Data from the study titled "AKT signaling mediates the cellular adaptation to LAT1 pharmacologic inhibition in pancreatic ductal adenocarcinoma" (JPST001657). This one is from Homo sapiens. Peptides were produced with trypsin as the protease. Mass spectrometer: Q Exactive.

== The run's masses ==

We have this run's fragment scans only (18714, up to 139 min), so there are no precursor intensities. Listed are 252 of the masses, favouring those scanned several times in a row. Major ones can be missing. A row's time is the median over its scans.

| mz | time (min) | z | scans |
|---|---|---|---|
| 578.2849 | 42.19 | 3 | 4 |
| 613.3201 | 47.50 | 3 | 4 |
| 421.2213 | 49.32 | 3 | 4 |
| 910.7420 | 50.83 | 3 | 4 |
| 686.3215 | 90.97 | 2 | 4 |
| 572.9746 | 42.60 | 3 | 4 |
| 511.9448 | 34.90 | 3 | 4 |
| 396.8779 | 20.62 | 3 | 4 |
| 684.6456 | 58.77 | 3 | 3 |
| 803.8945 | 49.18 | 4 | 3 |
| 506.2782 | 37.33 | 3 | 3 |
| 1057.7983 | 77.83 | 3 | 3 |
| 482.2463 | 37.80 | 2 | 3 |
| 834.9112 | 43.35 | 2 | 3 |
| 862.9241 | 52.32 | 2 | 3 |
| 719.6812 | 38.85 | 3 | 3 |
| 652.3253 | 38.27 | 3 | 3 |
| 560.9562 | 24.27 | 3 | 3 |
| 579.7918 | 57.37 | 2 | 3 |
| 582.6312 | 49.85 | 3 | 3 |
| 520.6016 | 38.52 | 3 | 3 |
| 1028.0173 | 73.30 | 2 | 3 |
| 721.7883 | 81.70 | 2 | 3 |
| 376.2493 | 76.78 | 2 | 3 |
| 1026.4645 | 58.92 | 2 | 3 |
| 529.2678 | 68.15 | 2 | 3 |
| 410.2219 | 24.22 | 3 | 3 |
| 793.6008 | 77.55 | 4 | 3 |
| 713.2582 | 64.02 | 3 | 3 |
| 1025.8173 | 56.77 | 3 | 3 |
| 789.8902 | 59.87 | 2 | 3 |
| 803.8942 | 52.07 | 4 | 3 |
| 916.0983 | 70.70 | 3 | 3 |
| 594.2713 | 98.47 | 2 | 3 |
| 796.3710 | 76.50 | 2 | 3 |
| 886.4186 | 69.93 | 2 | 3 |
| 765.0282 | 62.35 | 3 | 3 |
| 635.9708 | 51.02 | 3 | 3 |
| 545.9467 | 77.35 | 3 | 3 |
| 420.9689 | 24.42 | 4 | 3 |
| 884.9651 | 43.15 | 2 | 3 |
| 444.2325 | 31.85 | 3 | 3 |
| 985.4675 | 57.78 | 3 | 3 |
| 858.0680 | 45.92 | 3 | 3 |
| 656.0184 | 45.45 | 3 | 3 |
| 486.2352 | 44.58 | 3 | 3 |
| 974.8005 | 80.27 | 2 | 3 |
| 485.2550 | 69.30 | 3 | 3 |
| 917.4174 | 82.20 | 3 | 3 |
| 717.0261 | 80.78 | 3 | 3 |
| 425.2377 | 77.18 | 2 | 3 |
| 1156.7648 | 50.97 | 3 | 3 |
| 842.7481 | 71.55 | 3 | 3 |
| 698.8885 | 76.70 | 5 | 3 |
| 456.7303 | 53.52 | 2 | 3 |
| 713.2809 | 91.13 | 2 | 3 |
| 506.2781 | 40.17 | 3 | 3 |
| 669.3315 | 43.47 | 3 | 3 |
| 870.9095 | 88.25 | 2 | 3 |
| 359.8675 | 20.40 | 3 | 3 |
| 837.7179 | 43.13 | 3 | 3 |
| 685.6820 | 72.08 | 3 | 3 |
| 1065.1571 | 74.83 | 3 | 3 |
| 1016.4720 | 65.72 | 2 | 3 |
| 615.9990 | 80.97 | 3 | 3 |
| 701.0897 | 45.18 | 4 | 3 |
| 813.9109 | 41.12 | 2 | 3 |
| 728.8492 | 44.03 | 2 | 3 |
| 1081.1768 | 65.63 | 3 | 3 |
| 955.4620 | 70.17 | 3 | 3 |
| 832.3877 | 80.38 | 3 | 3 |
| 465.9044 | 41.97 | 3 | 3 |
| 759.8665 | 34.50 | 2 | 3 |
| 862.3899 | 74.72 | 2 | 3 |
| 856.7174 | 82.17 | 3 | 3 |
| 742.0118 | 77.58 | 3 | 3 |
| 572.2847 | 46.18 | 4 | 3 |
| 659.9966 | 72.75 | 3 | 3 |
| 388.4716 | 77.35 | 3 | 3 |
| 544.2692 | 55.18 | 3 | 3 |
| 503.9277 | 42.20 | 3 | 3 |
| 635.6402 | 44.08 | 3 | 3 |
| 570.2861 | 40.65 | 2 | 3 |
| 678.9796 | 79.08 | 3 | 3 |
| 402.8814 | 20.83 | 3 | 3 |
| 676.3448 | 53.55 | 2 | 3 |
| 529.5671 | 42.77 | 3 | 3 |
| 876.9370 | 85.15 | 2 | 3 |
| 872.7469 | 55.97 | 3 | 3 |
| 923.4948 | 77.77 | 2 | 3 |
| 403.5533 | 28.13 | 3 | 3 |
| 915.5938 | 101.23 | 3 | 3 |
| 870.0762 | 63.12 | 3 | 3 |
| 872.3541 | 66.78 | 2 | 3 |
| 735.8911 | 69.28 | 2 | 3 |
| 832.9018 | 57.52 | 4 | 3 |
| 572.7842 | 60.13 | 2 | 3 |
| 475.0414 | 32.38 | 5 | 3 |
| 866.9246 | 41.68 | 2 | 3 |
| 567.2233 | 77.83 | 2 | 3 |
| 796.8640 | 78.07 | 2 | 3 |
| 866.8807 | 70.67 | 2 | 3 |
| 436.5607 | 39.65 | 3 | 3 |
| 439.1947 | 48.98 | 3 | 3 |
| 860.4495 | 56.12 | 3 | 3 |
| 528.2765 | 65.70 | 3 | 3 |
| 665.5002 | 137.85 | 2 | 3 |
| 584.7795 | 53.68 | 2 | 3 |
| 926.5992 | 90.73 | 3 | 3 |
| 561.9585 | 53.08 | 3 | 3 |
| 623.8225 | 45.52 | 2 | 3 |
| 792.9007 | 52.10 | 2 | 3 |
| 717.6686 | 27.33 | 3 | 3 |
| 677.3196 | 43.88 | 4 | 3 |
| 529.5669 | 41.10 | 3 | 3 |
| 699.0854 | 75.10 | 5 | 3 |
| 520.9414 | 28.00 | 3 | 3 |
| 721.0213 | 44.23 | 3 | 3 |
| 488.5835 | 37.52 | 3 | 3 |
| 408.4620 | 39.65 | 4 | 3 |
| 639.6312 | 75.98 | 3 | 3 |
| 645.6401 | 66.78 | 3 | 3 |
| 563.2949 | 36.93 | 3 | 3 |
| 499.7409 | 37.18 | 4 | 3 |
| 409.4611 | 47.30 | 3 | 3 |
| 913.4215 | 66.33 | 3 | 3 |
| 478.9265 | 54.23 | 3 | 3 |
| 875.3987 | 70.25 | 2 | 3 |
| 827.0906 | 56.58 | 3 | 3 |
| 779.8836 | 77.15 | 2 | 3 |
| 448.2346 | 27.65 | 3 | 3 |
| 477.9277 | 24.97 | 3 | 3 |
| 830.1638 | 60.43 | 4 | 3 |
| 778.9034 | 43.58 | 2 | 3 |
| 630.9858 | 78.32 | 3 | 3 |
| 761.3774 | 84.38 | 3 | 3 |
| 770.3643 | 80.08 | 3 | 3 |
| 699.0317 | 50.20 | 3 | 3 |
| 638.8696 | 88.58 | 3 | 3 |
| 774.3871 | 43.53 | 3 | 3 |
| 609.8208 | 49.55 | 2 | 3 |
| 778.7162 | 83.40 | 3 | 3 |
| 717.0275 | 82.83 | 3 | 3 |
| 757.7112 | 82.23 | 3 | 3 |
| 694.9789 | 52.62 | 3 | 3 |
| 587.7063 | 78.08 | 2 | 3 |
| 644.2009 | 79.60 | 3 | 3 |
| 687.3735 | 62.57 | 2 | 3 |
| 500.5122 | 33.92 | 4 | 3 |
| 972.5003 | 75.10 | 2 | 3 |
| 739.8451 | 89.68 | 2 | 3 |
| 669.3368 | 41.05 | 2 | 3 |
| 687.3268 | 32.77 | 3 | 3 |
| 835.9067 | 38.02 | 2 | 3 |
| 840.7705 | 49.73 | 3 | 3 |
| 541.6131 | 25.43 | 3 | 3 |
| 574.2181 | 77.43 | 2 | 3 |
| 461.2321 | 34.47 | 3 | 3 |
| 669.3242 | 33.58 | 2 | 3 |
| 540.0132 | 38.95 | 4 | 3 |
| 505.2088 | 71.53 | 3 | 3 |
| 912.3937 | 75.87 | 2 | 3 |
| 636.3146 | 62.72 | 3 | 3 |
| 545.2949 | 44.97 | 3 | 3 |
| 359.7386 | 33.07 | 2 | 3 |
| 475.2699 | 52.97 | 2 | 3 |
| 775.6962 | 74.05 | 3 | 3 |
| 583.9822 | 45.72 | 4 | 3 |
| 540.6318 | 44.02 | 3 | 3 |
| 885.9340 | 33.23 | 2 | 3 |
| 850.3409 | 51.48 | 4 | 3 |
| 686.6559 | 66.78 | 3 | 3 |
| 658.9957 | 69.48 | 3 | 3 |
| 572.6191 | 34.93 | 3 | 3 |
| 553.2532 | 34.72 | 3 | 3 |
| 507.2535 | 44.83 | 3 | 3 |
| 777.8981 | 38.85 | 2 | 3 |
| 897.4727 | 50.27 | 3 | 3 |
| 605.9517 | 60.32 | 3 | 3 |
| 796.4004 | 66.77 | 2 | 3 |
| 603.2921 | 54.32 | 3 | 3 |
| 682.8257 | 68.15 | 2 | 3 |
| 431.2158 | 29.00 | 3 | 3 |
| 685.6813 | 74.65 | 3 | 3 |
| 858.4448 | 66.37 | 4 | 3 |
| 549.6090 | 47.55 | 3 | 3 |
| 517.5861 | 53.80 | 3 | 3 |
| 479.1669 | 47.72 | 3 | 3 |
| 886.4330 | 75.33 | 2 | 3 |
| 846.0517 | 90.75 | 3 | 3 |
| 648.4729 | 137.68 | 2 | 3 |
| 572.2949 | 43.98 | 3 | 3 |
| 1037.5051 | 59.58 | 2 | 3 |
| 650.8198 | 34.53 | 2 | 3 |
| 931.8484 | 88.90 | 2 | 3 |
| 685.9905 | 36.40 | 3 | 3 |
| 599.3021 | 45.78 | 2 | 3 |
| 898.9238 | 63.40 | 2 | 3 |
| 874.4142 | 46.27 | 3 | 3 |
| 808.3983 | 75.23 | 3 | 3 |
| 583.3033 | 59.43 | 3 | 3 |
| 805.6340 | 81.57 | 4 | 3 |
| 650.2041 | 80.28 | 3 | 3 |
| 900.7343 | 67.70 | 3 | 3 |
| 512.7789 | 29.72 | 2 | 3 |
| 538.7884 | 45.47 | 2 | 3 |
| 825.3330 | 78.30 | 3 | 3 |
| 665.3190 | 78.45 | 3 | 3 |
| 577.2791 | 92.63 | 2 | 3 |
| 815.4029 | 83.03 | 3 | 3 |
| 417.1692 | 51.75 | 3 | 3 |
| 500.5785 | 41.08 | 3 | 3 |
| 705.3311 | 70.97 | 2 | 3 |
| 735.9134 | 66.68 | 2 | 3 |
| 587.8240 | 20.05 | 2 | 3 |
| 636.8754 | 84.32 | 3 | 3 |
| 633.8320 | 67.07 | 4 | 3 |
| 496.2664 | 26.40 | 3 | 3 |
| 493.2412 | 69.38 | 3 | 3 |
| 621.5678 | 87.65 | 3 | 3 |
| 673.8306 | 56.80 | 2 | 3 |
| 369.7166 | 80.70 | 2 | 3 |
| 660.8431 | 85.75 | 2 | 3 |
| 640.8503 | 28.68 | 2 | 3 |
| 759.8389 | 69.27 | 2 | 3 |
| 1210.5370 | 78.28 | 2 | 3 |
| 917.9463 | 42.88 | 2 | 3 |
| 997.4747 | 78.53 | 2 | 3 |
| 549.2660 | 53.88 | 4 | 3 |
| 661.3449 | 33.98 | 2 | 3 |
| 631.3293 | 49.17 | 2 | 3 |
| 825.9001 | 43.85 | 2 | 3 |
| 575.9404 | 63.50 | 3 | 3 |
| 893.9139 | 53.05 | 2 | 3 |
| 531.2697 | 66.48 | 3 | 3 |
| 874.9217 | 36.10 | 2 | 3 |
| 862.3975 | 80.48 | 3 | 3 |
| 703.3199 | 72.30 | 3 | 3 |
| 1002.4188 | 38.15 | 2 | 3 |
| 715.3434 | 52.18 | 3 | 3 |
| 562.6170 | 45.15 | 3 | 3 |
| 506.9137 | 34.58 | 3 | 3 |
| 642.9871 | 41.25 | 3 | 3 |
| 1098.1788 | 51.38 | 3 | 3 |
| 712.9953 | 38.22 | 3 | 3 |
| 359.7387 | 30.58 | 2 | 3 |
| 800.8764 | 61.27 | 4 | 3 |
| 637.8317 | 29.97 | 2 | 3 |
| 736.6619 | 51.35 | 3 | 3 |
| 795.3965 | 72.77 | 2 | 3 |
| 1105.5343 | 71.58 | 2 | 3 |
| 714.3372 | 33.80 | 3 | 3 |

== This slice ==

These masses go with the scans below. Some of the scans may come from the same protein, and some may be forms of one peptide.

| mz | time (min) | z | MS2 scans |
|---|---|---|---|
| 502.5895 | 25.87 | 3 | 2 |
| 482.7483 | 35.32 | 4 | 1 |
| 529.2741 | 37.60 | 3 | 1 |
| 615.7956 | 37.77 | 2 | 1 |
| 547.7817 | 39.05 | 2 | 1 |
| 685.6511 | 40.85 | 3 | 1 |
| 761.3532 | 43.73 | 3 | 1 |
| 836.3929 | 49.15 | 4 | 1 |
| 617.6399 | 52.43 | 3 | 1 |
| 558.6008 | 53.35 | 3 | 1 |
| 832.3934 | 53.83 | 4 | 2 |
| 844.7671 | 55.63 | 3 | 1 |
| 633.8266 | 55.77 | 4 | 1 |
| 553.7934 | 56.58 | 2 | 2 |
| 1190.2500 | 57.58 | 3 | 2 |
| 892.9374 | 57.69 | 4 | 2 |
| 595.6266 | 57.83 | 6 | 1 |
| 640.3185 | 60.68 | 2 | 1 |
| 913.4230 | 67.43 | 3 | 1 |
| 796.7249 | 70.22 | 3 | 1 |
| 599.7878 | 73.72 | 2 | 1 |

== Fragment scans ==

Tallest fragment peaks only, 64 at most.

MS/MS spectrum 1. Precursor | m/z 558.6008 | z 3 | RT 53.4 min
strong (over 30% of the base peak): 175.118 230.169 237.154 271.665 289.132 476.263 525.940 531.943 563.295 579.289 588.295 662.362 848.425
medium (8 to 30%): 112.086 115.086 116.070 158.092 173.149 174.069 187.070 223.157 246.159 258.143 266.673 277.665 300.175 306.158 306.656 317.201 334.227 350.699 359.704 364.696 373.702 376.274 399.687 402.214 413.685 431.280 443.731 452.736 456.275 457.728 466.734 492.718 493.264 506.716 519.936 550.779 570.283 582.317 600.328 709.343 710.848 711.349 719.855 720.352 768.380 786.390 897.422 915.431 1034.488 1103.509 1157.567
Ions assigned: 175.118 = y1, 563.295 = y5, 525.940 = precursor-98^3, 230.169 = whole tag, 662.362 = y6, 848.425 = y8, 579.289 = b10-98^2, 476.263 = y4, 289.132 = y2-17, 271.665 = b3-98^2, 237.154 = b2^2, 158.092 = y1-17, 457.728 = b7-98^2, 112.086 = R-17 immonium, 1034.488 = y10, 187.070 = int GE, 506.716 = b7^2, 1103.509 = y11-98, 258.143 = int SGL, 550.779 = b9-98^2, 306.158 = y2, 402.214 = y3-17, 413.685 = b5^2, 456.275 = b2-17, 300.175 = b4-98^2, 317.201 = b1, 364.696 = b5-98^2, 1157.567 = b10-98
Proposed peptide: (+229.16)-SRS(+79.97)GEGEVSGLMR
How sure: almost certain, 99%
Source protein: Transcription intermediary factor 1-beta (TRIM28, Q13263)

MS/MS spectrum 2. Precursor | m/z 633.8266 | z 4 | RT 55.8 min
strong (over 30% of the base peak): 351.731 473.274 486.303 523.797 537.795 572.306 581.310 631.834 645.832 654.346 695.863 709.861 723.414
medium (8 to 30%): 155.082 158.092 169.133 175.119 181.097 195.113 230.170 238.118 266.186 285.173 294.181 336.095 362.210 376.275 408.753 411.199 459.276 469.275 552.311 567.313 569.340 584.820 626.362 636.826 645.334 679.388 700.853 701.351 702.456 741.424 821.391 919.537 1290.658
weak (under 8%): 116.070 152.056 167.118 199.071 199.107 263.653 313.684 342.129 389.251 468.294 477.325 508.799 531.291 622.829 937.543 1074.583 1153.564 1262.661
Ions assigned: 709.861 = b8^2, 723.414 = y7-98, 645.832 = b7^2, 486.303 = y4, 537.795 = b5^2, 581.310 = b6^2, 572.306 = b6-18^2, 473.274 = b4^2, 351.731 = b2^2, 175.119 = y1, 626.362 = y6-98, 230.170 = whole tag, 636.826 = b7-18^2, 294.181 = int PPV, 919.537 = y9-98, 701.351 = b8-17^2, 285.173 = y5-98^2, 821.391 = y7, 195.113 = int PP, 411.199 = y7^2, 408.753 = b3^2, 362.210 = y7-98^2, 336.095 = int PGT(+79.97), 569.340 = y5-98, 1290.658 = b7, 181.097 = int PT-18, 158.092 = y1-17, 469.275 = y4-17, 700.853 = b8-18^2, 155.082 = int PG, 702.456 = b2, 313.684 = y6-98^2, 389.251 = y3, 468.294 = y4-18, 167.118 = int PP-28, 508.799 = y10-98^2, 1262.661 = a7, 199.107 = int PT, 1074.583 = b5
Proposed peptide: (+229.16)-K(+229.16)DNEESEQPPVPGT(+79.97)PTLR
How sure: almost certain, 99%
Source protein: ATP-binding cassette sub-family C member 4 (ABCC4, O15439)

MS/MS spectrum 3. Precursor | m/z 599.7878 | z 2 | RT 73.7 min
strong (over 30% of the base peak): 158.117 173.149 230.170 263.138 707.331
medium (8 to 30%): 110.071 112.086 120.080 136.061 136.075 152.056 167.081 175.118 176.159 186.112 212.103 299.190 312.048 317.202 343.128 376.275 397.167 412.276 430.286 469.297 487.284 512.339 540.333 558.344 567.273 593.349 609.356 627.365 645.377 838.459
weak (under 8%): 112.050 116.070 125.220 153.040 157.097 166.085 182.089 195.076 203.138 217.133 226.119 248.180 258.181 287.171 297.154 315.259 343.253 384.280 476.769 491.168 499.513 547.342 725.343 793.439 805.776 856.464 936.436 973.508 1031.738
Ions assigned: 263.138 = y2, 230.170 = whole tag, 707.331 = b5-18, 120.080 = F immonium, 412.276 = b2-98, 627.365 = b5-98, 567.273 = b3, 397.167 = b1, 540.333 = b4-98, 469.297 = b3-98, 838.459 = b7-98, 725.343 = b5, 166.085 = y1, 936.436 = b7
Proposed peptide: (+229.16)-S(+79.97)IGASPNPF
How sure: almost certain, 99%
Source protein: DNA polymerase alpha catalytic subunit (POLA1, P09884)

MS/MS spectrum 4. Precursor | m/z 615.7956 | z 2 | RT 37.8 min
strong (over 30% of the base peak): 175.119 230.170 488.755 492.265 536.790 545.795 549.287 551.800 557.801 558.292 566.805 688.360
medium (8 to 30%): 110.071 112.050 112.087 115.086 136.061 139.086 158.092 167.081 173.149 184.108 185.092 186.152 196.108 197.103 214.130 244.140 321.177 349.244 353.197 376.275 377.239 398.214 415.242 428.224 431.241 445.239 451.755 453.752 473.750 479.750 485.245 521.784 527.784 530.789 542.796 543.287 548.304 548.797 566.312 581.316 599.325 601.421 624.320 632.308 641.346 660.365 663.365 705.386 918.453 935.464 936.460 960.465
Ions assigned: 230.170 = whole tag, 492.265 = b2, 566.805 = precursor-98^2, 688.360 = b4-17, 549.287 = b3, 175.119 = y1, 112.087 = R-17 immonium, 479.750 = b7-98^2, 353.197 = b4^2, 377.239 = b1, 428.224 = y4-98, 641.346 = y6-98, 244.140 = y2-98, 349.244 = a1, 321.177 = y6-98^2, 445.239 = b6^2, 398.214 = int GRPS, 705.386 = b4, 158.092 = y1-17
Proposed peptide: (+229.16)-FDGRPSS(+79.97)R
How sure: almost certain, 98%
Source protein: Kin of IRRE-like protein 1 (KIRREL1, Q96J84)

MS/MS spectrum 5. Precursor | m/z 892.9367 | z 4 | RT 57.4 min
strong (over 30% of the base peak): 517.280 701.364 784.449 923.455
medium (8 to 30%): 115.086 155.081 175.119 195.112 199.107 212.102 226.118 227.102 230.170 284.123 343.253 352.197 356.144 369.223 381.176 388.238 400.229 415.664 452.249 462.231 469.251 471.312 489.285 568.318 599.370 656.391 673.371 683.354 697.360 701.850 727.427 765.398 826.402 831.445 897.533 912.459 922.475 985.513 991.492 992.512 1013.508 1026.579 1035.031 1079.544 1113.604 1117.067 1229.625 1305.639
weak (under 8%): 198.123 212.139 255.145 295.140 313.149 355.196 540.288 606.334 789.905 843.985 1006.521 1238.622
Ions assigned: 923.455 = y8, 517.280 = b3, 701.364 = b5, 230.170 = whole tag, 226.118 = int PQ, 369.223 = y3, 697.360 = y6, 175.119 = y1, 352.197 = y3-17, 227.102 = int EP, 1013.508 = b9, 673.371 = a5, 1035.031 = b20-98^2, 568.318 = y5, 199.107 = int TP, 1305.639 = y12, 155.081 = int PG, 1079.544 = y10, 683.354 = b5-18, 826.402 = y7, 489.285 = a3, 284.123 = int PEG, 381.176 = int GPPE, 922.475 = b17-98^2, 388.238 = b2, 195.112 = int PP, 985.513 = a9, 1229.625 = y24-98^2, 212.102 = int PGG, 469.251 = int QPSR, 356.144 = int PEE, 912.459 = b8, 701.850 = y13^2, 462.231 = y8^2, 1117.067 = y22-98^2, 1006.521 = b19-98^2, 255.145 = y2-17, 1238.622 = b11, 295.140 = int QPS-18, 789.905 = b14^2, 313.149 = int QPS, 198.123 = int PQ-28
Proposed peptide: (+229.16)-GTEPSPGGTPQPSRPVS(+79.97)PAGPPEGVPEEAQPPR
How sure: highly likely, 95%
Source protein: B-cell CLL/lymphoma 7 protein family member C (BCL7C, Q8WUZ0)

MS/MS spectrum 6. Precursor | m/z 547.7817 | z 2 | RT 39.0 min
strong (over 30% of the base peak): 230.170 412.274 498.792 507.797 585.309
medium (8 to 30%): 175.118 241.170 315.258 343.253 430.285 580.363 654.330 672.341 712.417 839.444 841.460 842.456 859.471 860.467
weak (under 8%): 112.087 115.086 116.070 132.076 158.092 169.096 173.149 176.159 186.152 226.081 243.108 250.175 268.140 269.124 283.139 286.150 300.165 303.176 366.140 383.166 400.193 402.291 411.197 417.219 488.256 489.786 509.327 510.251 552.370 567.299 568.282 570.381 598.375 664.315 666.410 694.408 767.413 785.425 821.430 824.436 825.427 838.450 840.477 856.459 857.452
Ions assigned: 230.170 = whole tag, 498.792 = precursor-98^2, 412.274 = b2-98, 585.309 = y5, 175.118 = y1, 315.258 = a1, 343.253 = b1, 654.330 = y6-98, 580.363 = b4-98, 112.087 = R-17 immonium, 694.408 = b5-98, 158.092 = y1-17, 400.193 = y3-17, 568.282 = y5-17, 303.176 = y2, 509.327 = b3-98, 286.150 = y2-17, 283.139 = int PAN, 417.219 = y3, 411.197 = int PANQ, 488.256 = y4, 510.251 = b2
Proposed peptide: (+229.16)-LS(+79.97)PANQR
How sure: almost certain, 99%
Source protein: Transcription intermediary factor 1-beta (TRIM28, Q13263)

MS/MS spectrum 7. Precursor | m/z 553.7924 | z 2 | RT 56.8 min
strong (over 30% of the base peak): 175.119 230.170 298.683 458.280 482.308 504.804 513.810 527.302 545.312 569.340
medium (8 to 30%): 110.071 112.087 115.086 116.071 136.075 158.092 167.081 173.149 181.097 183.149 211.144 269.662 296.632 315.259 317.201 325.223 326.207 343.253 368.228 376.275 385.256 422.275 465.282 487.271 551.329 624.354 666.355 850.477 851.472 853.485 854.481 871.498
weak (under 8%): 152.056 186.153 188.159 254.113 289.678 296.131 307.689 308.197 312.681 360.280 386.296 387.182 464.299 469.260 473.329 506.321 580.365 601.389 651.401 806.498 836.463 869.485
Ions assigned: 230.170 = whole tag, 482.308 = y4, 527.302 = b3-98, 175.119 = y1, 458.280 = b2, 504.804 = precursor-98^2, 343.253 = b1, 315.259 = a1, 465.282 = y4-17, 368.228 = y3-17, 158.092 = y1-17, 551.329 = y5-98, 624.354 = b4-98, 183.149 = int PI-28, 112.087 = R-17 immonium, 666.355 = y6-98, 211.144 = int PI, 385.256 = y3, 308.197 = int PPI, 464.299 = y4-18
Proposed peptide: (+229.16)-IDS(+79.97)PPIR
How sure: almost certain, 99%
Source protein: SLIT-ROBO Rho GTPase-activating protein 1 (SRGAP1, Q7Z6B7)

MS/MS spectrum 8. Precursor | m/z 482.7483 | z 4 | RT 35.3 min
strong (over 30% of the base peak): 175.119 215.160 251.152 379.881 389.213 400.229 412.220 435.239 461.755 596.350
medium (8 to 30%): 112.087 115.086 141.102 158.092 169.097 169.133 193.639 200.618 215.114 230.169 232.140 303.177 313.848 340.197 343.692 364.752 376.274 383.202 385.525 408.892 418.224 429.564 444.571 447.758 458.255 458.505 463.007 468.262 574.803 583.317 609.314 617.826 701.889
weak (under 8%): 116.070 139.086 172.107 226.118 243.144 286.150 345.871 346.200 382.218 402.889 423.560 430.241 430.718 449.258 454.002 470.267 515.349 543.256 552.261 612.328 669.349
Ions assigned: 400.229 = y4, 596.350 = y6, 461.755 = b7-17^2, 251.152 = b2^2, 389.213 = b9^3, 175.119 = y1, 383.202 = y4-17, 230.169 = whole tag, 458.505 = precursor-98^4 M+1, 200.618 = y4^2, 303.177 = y3, 617.826 = b10-98^2, 158.092 = y1-17, 141.102 = int PA-28, 169.097 = int PA, 343.692 = b5^2, 112.087 = R-17 immonium, 193.639 = b1^2, 313.848 = b7^3, 458.255 = precursor-98^4, 574.803 = b9-17^2, 583.317 = b9^2, 215.114 = y2-17, 232.140 = y2, 226.118 = int PAG, 286.150 = y3-17, 382.218 = y4-18, 669.349 = b5-17, 612.328 = b4-17, 470.267 = b7^2, 346.200 = b8^3
Proposed peptide: (+229.16)-RDAGGPRPES(+79.97)PVPAGR
How sure: almost certain, 99%
Source protein: Phosphatidylserine synthase 2 (PTDSS2, Q9BVG9)

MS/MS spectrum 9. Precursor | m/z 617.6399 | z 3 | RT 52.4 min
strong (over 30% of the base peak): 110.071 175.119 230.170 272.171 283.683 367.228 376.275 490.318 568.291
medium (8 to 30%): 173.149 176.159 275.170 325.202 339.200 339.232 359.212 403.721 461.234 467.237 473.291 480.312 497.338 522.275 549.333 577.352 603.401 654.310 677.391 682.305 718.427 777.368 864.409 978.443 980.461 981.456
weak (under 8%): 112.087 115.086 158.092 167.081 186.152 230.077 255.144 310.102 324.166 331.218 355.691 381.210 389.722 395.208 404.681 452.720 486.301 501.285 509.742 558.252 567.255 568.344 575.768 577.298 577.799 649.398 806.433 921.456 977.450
Ions assigned: 230.170 = whole tag, 490.318 = y2, 367.228 = b1, 376.275 = y1, 110.071 = H immonium, 549.333 = b3-98, 339.200 = b4-98^2, 480.312 = b2, 603.401 = y3, 275.170 = b3-98^2, 403.721 = b5-98^2, 461.234 = b6-98^2, 677.391 = b4-98, 339.232 = a1, 473.291 = y2-17, 718.427 = y4, 575.768 = b8-98^2, 806.433 = b5-98, 921.456 = b6-98
Proposed peptide: (+229.16)-HLS(+79.97)QEDNDLNK(+229.16)
How sure: almost certain, 99%
Source protein: Coiled-coil domain-containing protein 82 (CCDC82, Q8N4S0)

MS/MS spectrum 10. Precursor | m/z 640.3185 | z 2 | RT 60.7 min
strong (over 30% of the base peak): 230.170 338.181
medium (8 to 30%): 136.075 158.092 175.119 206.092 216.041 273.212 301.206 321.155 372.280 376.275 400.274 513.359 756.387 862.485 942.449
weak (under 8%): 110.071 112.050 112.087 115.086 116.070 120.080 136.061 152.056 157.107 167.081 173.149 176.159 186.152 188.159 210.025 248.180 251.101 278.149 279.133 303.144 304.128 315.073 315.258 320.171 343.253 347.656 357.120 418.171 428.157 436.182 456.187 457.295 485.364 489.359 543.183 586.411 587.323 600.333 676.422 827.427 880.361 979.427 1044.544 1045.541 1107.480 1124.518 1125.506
Ions assigned: 338.181 = y2, 230.170 = whole tag, 301.206 = b1, 175.119 = y1, 136.075 = Y immonium, 400.274 = b2, 513.359 = b3, 942.449 = b6, 273.212 = a1, 158.092 = y1-17, 756.387 = b4, 321.155 = y2-17, 216.041 = Y(ph) immonium, 372.280 = a2, 112.087 = R-17 immonium, 827.427 = b5, 357.120 = int LY(+79.97), 315.073 = int Y(+79.97)A, 456.187 = int VLY(+79.97), 543.183 = int LY(+79.97)AD, 979.427 = y7, 157.107 = y1-18, 485.364 = a3, 880.361 = y6, 436.182 = y3-17, 320.171 = y2-18, 428.157 = int LY(+79.97)A
Proposed peptide: (+229.16)-AVLY(+79.97)ADYR
How sure: almost certain, 99%
Source protein: Kin of IRRE-like protein 1 (KIRREL1, Q96J84)

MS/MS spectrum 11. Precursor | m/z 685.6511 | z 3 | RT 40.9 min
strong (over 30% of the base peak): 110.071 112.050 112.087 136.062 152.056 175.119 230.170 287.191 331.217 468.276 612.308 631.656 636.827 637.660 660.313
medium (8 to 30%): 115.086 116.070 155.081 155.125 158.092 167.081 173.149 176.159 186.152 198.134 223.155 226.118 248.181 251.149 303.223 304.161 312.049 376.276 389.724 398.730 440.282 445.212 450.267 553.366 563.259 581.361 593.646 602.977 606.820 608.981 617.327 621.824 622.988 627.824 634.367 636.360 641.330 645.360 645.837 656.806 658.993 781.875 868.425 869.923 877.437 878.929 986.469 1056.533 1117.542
Ions assigned: 230.170 = whole tag, 175.119 = y1, 468.276 = b2, 660.313 = y6, 110.071 = H immonium, 112.087 = R-17 immonium, 331.217 = b1, 581.361 = b3, 158.092 = y1-17, 303.223 = a1, 440.282 = a2, 389.724 = b6-18^2, 398.730 = b6^2, 304.161 = y2, 553.366 = a3, 226.118 = int PGA, 450.267 = b2-18, 563.259 = y5
Proposed peptide: (+229.16)-THLGTGM(+15.99)ERS(+79.97)PGAMER
How sure: more likely than not, 75%
Other possibilities: (+229.16)-THLGTGMERS(+79.97)PGAM(+15.99)ER [less likely, 20%]
Localization is not certain.
Source protein: Focal adhesion kinase 1 (PTK2, Q05397)

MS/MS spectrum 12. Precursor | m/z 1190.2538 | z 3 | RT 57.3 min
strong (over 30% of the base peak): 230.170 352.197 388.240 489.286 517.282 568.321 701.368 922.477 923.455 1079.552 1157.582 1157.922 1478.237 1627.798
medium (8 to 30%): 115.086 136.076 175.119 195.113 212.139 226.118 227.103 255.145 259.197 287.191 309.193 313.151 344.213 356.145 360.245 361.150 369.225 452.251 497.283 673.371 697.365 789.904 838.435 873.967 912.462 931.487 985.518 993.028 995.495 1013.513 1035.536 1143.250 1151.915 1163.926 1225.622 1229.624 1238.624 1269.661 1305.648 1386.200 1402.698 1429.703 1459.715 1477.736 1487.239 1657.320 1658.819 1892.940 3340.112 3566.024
Same neutral mass as scan 5, in a different charge state and at about the same time. Recurring here: scan 5's b14^2, y1, y3, y5, y6, y8, y10 and y12.
Ions assigned: 517.282 = b3, 1157.922 = precursor-98^3 M+1, 230.170 = whole tag, 352.197 = y3-17, 489.286 = a3, 1478.237 = y30-98^2 M+1, 701.368 = b5, 922.477 = b17-98^2, 923.455 = y8, 388.240 = b2, 1157.582 = precursor-98^3, 1627.798 = y16, 1079.552 = y10, 568.321 = y5, 369.225 = y3, 255.145 = y2-17, 175.119 = y1, 1238.624 = b11, 697.365 = y6, 1402.698 = y13, 1658.819 = b15-17, 1477.736 = y30-98^2, 360.245 = a2, 1892.940 = y19-98, 356.145 = int PEE, 226.118 = int PQ, 1013.513 = b9, 287.191 = b1, 789.904 = b14^2, 227.103 = int EP, 1229.624 = y24-98^2, 673.371 = a5, 1459.715 = y14, 259.197 = a1, 985.518 = a9, 912.462 = b8, 1305.648 = y12, 995.495 = b9-18, 195.113 = int PP, 497.283 = y4, 838.435 = b15^2, 313.151 = int QPS
Proposed peptide: (+229.16)-GTEPSPGGTPQPSRPVS(+79.97)PAGPPEGVPEEAQPPR
How sure: highly likely, 90%
Source protein: B-cell CLL/lymphoma 7 protein family member C (BCL7C, Q8WUZ0)

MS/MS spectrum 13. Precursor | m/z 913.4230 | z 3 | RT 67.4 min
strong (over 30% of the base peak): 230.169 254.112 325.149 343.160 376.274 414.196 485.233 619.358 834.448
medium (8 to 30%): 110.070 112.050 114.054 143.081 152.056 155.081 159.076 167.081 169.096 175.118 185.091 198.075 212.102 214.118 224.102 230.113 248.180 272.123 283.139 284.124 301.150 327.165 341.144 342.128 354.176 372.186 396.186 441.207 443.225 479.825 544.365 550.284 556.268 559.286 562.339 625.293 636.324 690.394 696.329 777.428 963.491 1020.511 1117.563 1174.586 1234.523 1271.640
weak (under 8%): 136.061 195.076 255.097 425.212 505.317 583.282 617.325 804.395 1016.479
Ions assigned: 414.196 = b5, 254.112 = b3-18, 343.160 = b4, 325.149 = b4-18, 230.169 = whole tag, 485.233 = b6, 376.274 = y1, 619.358 = y4, 834.448 = y7, 212.102 = int GPG, 556.268 = b7, 690.394 = y5, 185.091 = b2, 559.286 = y10^2, 272.123 = b3, 301.150 = int ASAA, 1271.640 = y12, 167.081 = b2-18, 1117.563 = y10, 230.113 = int ASA, 1174.586 = y11, 562.339 = y3, 159.076 = int AS, 777.428 = y6, 636.324 = y12^2, 963.491 = y8, 214.118 = int AAA, 696.329 = b9-18, 143.081 = int AA, 155.081 = int PG, 1020.511 = y9, 625.293 = b8-18, 550.284 = y10-18^2, 114.054 = b1, 341.144 = int GPGE, 396.186 = b5-18, 284.124 = int PGE, 505.317 = y2
Proposed peptide: (+42.01)-AASAAAASAAAASAASGS(+79.97)PGPGEGSAGGEK(+229.16)
How sure: less likely, 30%
Other possibilities: (+42.01)-AASAAAAS(+79.97)AAAASAASGSPGPGEGSAGGEK(+229.16) [less likely, 25%]; (+42.01)-AASAAAASAAAAS(+79.97)AASGSPGPGEGSAGGEK(+229.16) [less likely, 25%]; (+42.01)-AASAAAASAAAASAAS(+79.97)GSPGPGEGSAGGEK(+229.16) [less likely, 15%]
Localization is not certain.
Source protein: Transcription intermediary factor 1-beta (TRIM28, Q13263)

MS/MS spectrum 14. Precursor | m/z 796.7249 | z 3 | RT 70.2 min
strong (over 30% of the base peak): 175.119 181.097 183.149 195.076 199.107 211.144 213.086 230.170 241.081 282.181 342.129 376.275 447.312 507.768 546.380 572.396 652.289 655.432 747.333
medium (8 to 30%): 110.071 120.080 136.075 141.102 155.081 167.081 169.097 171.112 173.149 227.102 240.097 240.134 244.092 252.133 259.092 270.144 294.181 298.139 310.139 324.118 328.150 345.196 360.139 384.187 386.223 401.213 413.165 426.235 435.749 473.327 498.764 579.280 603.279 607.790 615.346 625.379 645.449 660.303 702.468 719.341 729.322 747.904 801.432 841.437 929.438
Ions assigned: 376.275 = y1, 230.170 = whole tag, 447.312 = y2, 546.380 = y3, 747.333 = b5, 702.468 = y5, 603.279 = b3, 929.438 = b7-98, 729.322 = b5-18, 660.303 = b4, 719.341 = a5, 645.449 = y4, 244.092 = int DGA
Proposed peptide: (+229.16)-EEDGSLS(+79.97)LDGADSTGVVAK(+229.16)
How sure: highly likely, 85%
Other possibilities: (+229.16)-EEDGS(+79.97)LSLDGADSTGVVAK(+229.16) [less likely, 10%]
Localization is not certain.
Source protein: Transcription intermediary factor 1-beta (TRIM28, Q13263)

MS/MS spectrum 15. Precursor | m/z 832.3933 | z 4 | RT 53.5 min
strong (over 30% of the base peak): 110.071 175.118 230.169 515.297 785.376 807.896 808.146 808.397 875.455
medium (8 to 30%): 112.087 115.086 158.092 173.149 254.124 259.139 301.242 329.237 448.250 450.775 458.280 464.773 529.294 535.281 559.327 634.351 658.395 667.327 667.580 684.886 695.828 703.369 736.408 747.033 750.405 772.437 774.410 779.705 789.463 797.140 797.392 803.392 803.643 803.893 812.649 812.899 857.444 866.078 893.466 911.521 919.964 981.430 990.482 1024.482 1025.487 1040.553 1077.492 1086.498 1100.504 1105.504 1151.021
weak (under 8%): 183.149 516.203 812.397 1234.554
Ions assigned: 808.146 = precursor-98^4 M+1, 808.397 = precursor-98^4 M+2, 807.896 = precursor-98^4, 875.455 = y9-98, 175.118 = y1, 230.169 = whole tag, 110.071 = H immonium, 785.376 = b18^3, 464.773 = b6^2, 559.327 = b3, 747.033 = b17^3, 658.395 = b4, 1086.498 = y20-98^2, 695.828 = y13-98^2, 990.482 = y10-98, 458.280 = b2, 634.351 = y6, 919.964 = b14^2, 535.281 = y5, 529.294 = b7^2, 1040.553 = b7-17, 750.405 = b11^2, 684.886 = b10^2, 329.237 = b1, 774.410 = y8-98, 158.092 = y1-17, 112.087 = R-17 immonium, 301.242 = a1, 259.139 = y2-17, 703.369 = y7-98, 981.430 = y18-98^2, 772.437 = b5, 448.250 = y4, 1105.504 = y11-98, 1151.021 = y21-98^2, 516.203 = int DRED, 1234.554 = y12-98
Proposed peptide: (+229.16)-VETVNREPLTMHSDREDDTAS(+79.97)VSTATR
How sure: almost certain, 98%
Source protein: Kin of IRRE-like protein 1 (KIRREL1, Q96J84)

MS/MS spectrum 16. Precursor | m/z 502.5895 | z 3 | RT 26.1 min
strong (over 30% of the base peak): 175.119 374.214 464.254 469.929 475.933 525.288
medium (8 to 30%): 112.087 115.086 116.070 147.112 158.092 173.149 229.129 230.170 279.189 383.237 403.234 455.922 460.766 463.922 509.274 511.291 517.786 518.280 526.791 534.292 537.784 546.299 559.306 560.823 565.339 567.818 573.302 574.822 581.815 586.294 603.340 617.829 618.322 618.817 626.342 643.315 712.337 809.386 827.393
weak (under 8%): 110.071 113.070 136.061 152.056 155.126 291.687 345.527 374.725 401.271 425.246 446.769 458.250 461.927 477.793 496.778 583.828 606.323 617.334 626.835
Ions assigned: 469.929 = precursor-98^3, 374.214 = y4, 175.119 = y1, 158.092 = y1-17, 112.087 = R-17 immonium, 809.386 = y9-98, 517.786 = b8-98^2, 586.294 = y6, 643.315 = y7, 581.815 = b10-98^2, 546.299 = b9-98^2, 383.237 = b5-98^2, 230.170 = whole tag, 229.129 = y2-17, 712.337 = y8-98, 291.687 = b3-17^2, 617.334 = b11-98^2
Proposed peptide: (+229.16)-GRRPS(+79.97)GPDGAAR
How sure: almost certain, 99%
Source protein: Polyhomeotic-like protein 3 (PHC3, Q8NDX5)

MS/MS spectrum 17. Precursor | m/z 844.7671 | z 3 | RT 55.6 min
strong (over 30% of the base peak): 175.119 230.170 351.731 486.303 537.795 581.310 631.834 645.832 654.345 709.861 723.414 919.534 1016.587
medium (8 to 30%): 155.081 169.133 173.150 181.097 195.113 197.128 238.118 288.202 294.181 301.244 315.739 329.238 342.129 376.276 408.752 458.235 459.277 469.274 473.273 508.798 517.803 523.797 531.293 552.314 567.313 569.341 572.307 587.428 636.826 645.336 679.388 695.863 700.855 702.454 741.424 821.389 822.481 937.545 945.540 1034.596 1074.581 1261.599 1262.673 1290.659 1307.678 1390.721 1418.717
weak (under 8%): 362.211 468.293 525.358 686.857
The same neutral mass as scan 2, at another charge and at about the same time. The peaks in common include scan 2's b5^2, b6^2, b7, b7^2, b8^2, y1, y4 and y7.
Ions assigned: 486.303 = y4, 709.861 = b8^2, 230.170 = whole tag, 723.414 = y7-98, 1016.587 = y10-98, 645.832 = b7^2, 537.795 = b5^2, 919.534 = y9-98, 351.731 = b2^2, 175.119 = y1, 581.310 = b6^2, 294.181 = int PPV, 169.133 = int PV-28, 473.273 = b4^2, 702.454 = b2, 1290.659 = b7, 1418.717 = b8, 408.752 = b3^2, 508.798 = y10-98^2, 1074.581 = b5, 195.113 = int PP, 636.826 = b7-18^2, 700.855 = b8-18^2, 1390.721 = a8, 569.341 = y5-98, 945.540 = b4, 572.307 = b6-18^2, 155.081 = int PG, 822.481 = y8-98, 197.128 = int PV, 587.428 = b1, 469.274 = y4-17, 821.389 = y7, 288.202 = y2, 362.211 = y7-98^2, 468.293 = y4-18
Proposed peptide: (+229.16)-K(+229.16)DNEESEQPPVPGT(+79.97)PTLR
How sure: almost certain, 99%
Source protein: ATP-binding cassette sub-family C member 4 (ABCC4, O15439)

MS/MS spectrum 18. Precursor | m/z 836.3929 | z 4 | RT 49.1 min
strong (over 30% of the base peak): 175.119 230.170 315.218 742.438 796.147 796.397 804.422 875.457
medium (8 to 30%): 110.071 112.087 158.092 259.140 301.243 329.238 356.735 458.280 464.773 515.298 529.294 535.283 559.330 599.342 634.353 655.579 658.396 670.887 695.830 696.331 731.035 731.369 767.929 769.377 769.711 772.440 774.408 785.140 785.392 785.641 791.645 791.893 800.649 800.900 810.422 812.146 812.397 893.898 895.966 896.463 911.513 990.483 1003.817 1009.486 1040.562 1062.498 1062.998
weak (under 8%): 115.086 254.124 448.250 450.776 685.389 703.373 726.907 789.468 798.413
Compared with scan 15, this peptide measures about 16.00 Da heavier. Recurring here: scan 15's b4, b5, b6^2, b7^2, y1, y4, y5 and y6.
Ions assigned: 875.457 = y9-98, 230.170 = whole tag, 175.119 = y1, 110.071 = H immonium, 559.330 = b3, 458.280 = b2, 990.483 = y10-98, 658.396 = b4, 464.773 = b6^2, 696.331 = y13-98^2 M+1, 634.353 = y6, 535.283 = y5, 529.294 = b7^2, 329.238 = b1, 112.087 = R-17 immonium, 158.092 = y1-17, 301.243 = a1, 774.408 = y8-98, 1040.562 = b7-17, 695.830 = y13-98^2, 259.140 = y2-17, 772.440 = b5, 911.513 = b6-17, 703.373 = y7-98, 448.250 = y4
Proposed peptide: (+229.16)-VETVNREPLTM(+15.99)HSDREDDTAS(+79.97)VSTATR
How sure: almost certain, 98%
Source protein: Kin of IRRE-like protein 1 (KIRREL1, Q96J84)

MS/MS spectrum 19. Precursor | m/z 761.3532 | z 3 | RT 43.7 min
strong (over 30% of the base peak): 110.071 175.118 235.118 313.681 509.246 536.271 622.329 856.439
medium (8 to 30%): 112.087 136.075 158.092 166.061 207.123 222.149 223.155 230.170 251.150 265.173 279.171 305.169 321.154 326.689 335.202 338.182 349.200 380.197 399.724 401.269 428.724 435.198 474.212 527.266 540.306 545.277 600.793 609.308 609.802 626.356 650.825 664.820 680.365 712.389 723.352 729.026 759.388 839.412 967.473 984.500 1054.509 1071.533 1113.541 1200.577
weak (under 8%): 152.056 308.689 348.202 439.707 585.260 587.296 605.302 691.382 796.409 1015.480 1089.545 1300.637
Ions assigned: 856.439 = y7, 509.246 = y4, 235.118 = int PH, 536.271 = b9-98^2, 622.329 = y5, 313.681 = b4-98^2, 110.071 = H immonium, 175.118 = y1, 207.123 = int PH-28, 230.170 = whole tag, 759.388 = y6, 380.197 = y6^2, 664.820 = b11-98^2, 223.155 = int HI-28, 349.200 = b5-98^2, 600.793 = b10-98^2, 222.149 = b2^2, 1071.533 = b9-98, 1113.541 = y9, 279.171 = b3^2, 626.356 = b4-98, 839.412 = y7-17, 428.724 = y7^2, 112.087 = R-17 immonium, 136.075 = Y immonium, 984.500 = y8, 321.154 = y2-17, 1200.577 = b10-98, 967.473 = y8-17, 540.306 = b3-17, 158.092 = y1-17, 338.182 = y2, 435.198 = y3-17, 251.150 = int HI, 399.724 = b6-98^2, 605.302 = y5-17, 585.260 = b9^2, 439.707 = b6-18^2, 348.202 = int PHI
Proposed peptide: (+229.16)-GRNS(+79.97)ATSADEQPHIGNYR
How sure: almost certain, 99%
Source protein: Serine/threonine-protein kinase MARK2 (MARK2, Q7KZI7)

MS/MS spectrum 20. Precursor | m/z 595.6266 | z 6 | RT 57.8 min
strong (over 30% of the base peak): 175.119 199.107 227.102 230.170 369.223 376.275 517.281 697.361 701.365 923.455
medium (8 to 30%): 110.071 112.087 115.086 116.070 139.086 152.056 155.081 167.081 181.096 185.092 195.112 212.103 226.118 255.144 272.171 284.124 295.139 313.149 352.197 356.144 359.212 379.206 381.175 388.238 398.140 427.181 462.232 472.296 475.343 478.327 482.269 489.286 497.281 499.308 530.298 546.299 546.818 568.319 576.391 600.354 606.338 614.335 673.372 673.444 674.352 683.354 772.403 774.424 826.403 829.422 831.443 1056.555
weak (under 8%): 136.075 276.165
The same neutral mass as scan 5, in a different charge state and at about the same time. A modification may sit on another residue here, which would move the fragments between the two sites. Recurring here: that scan's b5, y1, y3, y5, y6, y7, y8 and y8^2.
Ions assigned: 517.281 = b3, 923.455 = y8, 369.223 = y3, 701.365 = b5, 230.170 = whole tag, 697.361 = y6, 227.102 = int EP, 199.107 = int EP-28, 175.119 = y1, 352.197 = y3-17, 826.403 = y7, 568.319 = y5, 489.286 = a3, 829.422 = b15-98^2, 155.081 = int PG, 673.372 = a5, 388.238 = b2, 226.118 = int PQ, 284.124 = int PEG, 683.354 = b5-18, 313.149 = int QPS, 272.171 = y2, 195.112 = int PP, 356.144 = int PEE, 462.232 = y8^2, 295.139 = int QPS-18, 167.081 = int PS-18, 381.175 = int GPPE, 255.144 = y2-17, 212.103 = int PGG, 497.281 = y4, 614.335 = b4, 427.181 = int PEEA, 112.087 = R-17 immonium, 185.092 = int PS
Proposed peptide: (+229.16)-GTEPSPGGT(+79.97)PQPSRPVSPAGPPEGVPEEAQPPR
How sure: more likely than not, 75%
Other possibilities: (+229.16)-GTEPSPGGTPQPSRPVS(+79.97)PAGPPEGVPEEAQPPR [less likely, 10%]
Localization is not certain.
Source protein: B-cell CLL/lymphoma 7 protein family member C (BCL7C, Q8WUZ0), if the peptide is right

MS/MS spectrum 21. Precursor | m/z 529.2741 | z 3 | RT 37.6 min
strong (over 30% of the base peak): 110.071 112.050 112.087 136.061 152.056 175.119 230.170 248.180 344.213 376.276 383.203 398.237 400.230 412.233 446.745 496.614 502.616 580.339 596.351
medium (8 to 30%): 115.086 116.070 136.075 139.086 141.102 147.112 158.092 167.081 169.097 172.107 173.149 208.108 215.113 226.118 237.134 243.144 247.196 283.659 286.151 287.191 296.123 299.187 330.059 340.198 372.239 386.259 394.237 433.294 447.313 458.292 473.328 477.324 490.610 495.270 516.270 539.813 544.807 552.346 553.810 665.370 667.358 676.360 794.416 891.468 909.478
Compared with scan 8, the neutral mass is about 342.16 Da lighter. Recurring here: that scan's y1, y4 and y6. Moved by the same mass, divided by the ion's charge: scan 8's b7^2 to 299.187 (b4^2 here), b9^2 to 412.233 (b6^2 here).
Ions assigned: 230.170 = whole tag, 596.351 = y6, 496.614 = precursor-98^3, 400.230 = y4, 175.119 = y1, 446.745 = b7-98^2, 580.339 = b4-17, 344.213 = b2, 412.233 = b6^2, 383.203 = y4-17, 112.087 = R-17 immonium, 299.187 = b4^2, 891.468 = y9-98, 158.092 = y1-17, 544.807 = b9-98^2, 665.370 = y7-98, 226.118 = int PAG, 495.270 = b8-98^2, 794.416 = y8-98, 286.151 = y3-17, 287.191 = b1, 215.113 = y2-17
Proposed peptide: (+229.16)-GGPRPES(+79.97)PVPAGR
How sure: almost certain, 99%
Source protein: Phosphatidylserine synthase 2 (PTDSS2, Q9BVG9)

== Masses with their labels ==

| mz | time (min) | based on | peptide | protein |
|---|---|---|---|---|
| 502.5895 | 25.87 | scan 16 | (+229.16)-GRRPS(+79.97)GPDGAAR | PHC3 |
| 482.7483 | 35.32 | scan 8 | (+229.16)-RDAGGPRPES(+79.97)PVPAGR | PTDSS2 |
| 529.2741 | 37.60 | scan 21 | (+229.16)-GGPRPES(+79.97)PVPAGR | PTDSS2 |
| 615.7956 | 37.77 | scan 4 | (+229.16)-FDGRPSS(+79.97)R | KIRREL1 |
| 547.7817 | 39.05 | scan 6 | (+229.16)-LS(+79.97)PANQR | TRIM28 |
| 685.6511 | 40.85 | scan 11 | (+229.16)-THLGTGM(+15.99)ERS(+79.97)PGAMER (site uncertain) | PTK2 |
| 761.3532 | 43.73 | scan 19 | (+229.16)-GRNS(+79.97)ATSADEQPHIGNYR | MARK2 |
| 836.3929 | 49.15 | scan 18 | (+229.16)-VETVNREPLTM(+15.99)HSDREDDTAS(+79.97)VSTATR | KIRREL1 |
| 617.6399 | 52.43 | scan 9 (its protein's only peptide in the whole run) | (+229.16)-HLS(+79.97)QEDNDLNK(+229.16) | CCDC82 (rests on one peptide) |
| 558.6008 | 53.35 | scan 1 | (+229.16)-SRS(+79.97)GEGEVSGLMR | TRIM28 |
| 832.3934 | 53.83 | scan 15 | (+229.16)-VETVNREPLTMHSDREDDTAS(+79.97)VSTATR | KIRREL1 |
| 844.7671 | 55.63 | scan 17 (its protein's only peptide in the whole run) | (+229.16)-K(+229.16)DNEESEQPPVPGT(+79.97)PTLR | ABCC4 (rests on one peptide) |
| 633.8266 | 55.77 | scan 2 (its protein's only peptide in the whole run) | (+229.16)-K(+229.16)DNEESEQPPVPGT(+79.97)PTLR | ABCC4 (rests on one peptide) |
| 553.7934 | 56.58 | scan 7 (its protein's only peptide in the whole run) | (+229.16)-IDS(+79.97)PPIR | SRGAP1 (rests on one peptide) |
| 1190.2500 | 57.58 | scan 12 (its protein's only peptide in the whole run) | (+229.16)-GTEPSPGGTPQPSRPVS(+79.97)PAGPPEGVPEEAQPPR | BCL7C (rests on one peptide) |
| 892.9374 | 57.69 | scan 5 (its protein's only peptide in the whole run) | (+229.16)-GTEPSPGGTPQPSRPVS(+79.97)PAGPPEGVPEEAQPPR | BCL7C (rests on one peptide) |
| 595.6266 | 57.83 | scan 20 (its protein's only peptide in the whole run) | (+229.16)-GTEPSPGGT(+79.97)PQPSRPVSPAGPPEGVPEEAQPPR (uncertain) | BCL7C, if the peptide is right (rests on one peptide) |
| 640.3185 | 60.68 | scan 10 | (+229.16)-AVLY(+79.97)ADYR | KIRREL1 |
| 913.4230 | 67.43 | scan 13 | (+42.01)-AASAAAASAAAASAASGS(+79.97)PGPGEGSAGGEK(+229.16) (site uncertain) | TRIM28 |
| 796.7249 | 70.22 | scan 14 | (+229.16)-EEDGSLS(+79.97)LDGADSTGVVAK(+229.16) (site uncertain) | TRIM28 |
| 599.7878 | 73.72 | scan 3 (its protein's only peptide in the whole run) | (+229.16)-S(+79.97)IGASPNPF | POLA1 (rests on one peptide) |

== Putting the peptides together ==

- Scans 1, 6, 13 and 14: 4 peptides of Transcription intermediary factor 1-beta (TRIM28, Q13263). These scans cover residues 2-31, 471-483 and 677-702 of its 835 residues.
- Scans 4, 10, 15 and 18: 3 peptides of Kin of IRRE-like protein 1 (KIRREL1, Q96J84). These scans cover residues 540-566, 619-626 and 633-640 of its 757 residues.
- Scans 8 and 21: 2 peptides of Phosphatidylserine synthase 2 (PTDSS2, Q9BVG9). These scans cover residues 7-22 of its 487 residues.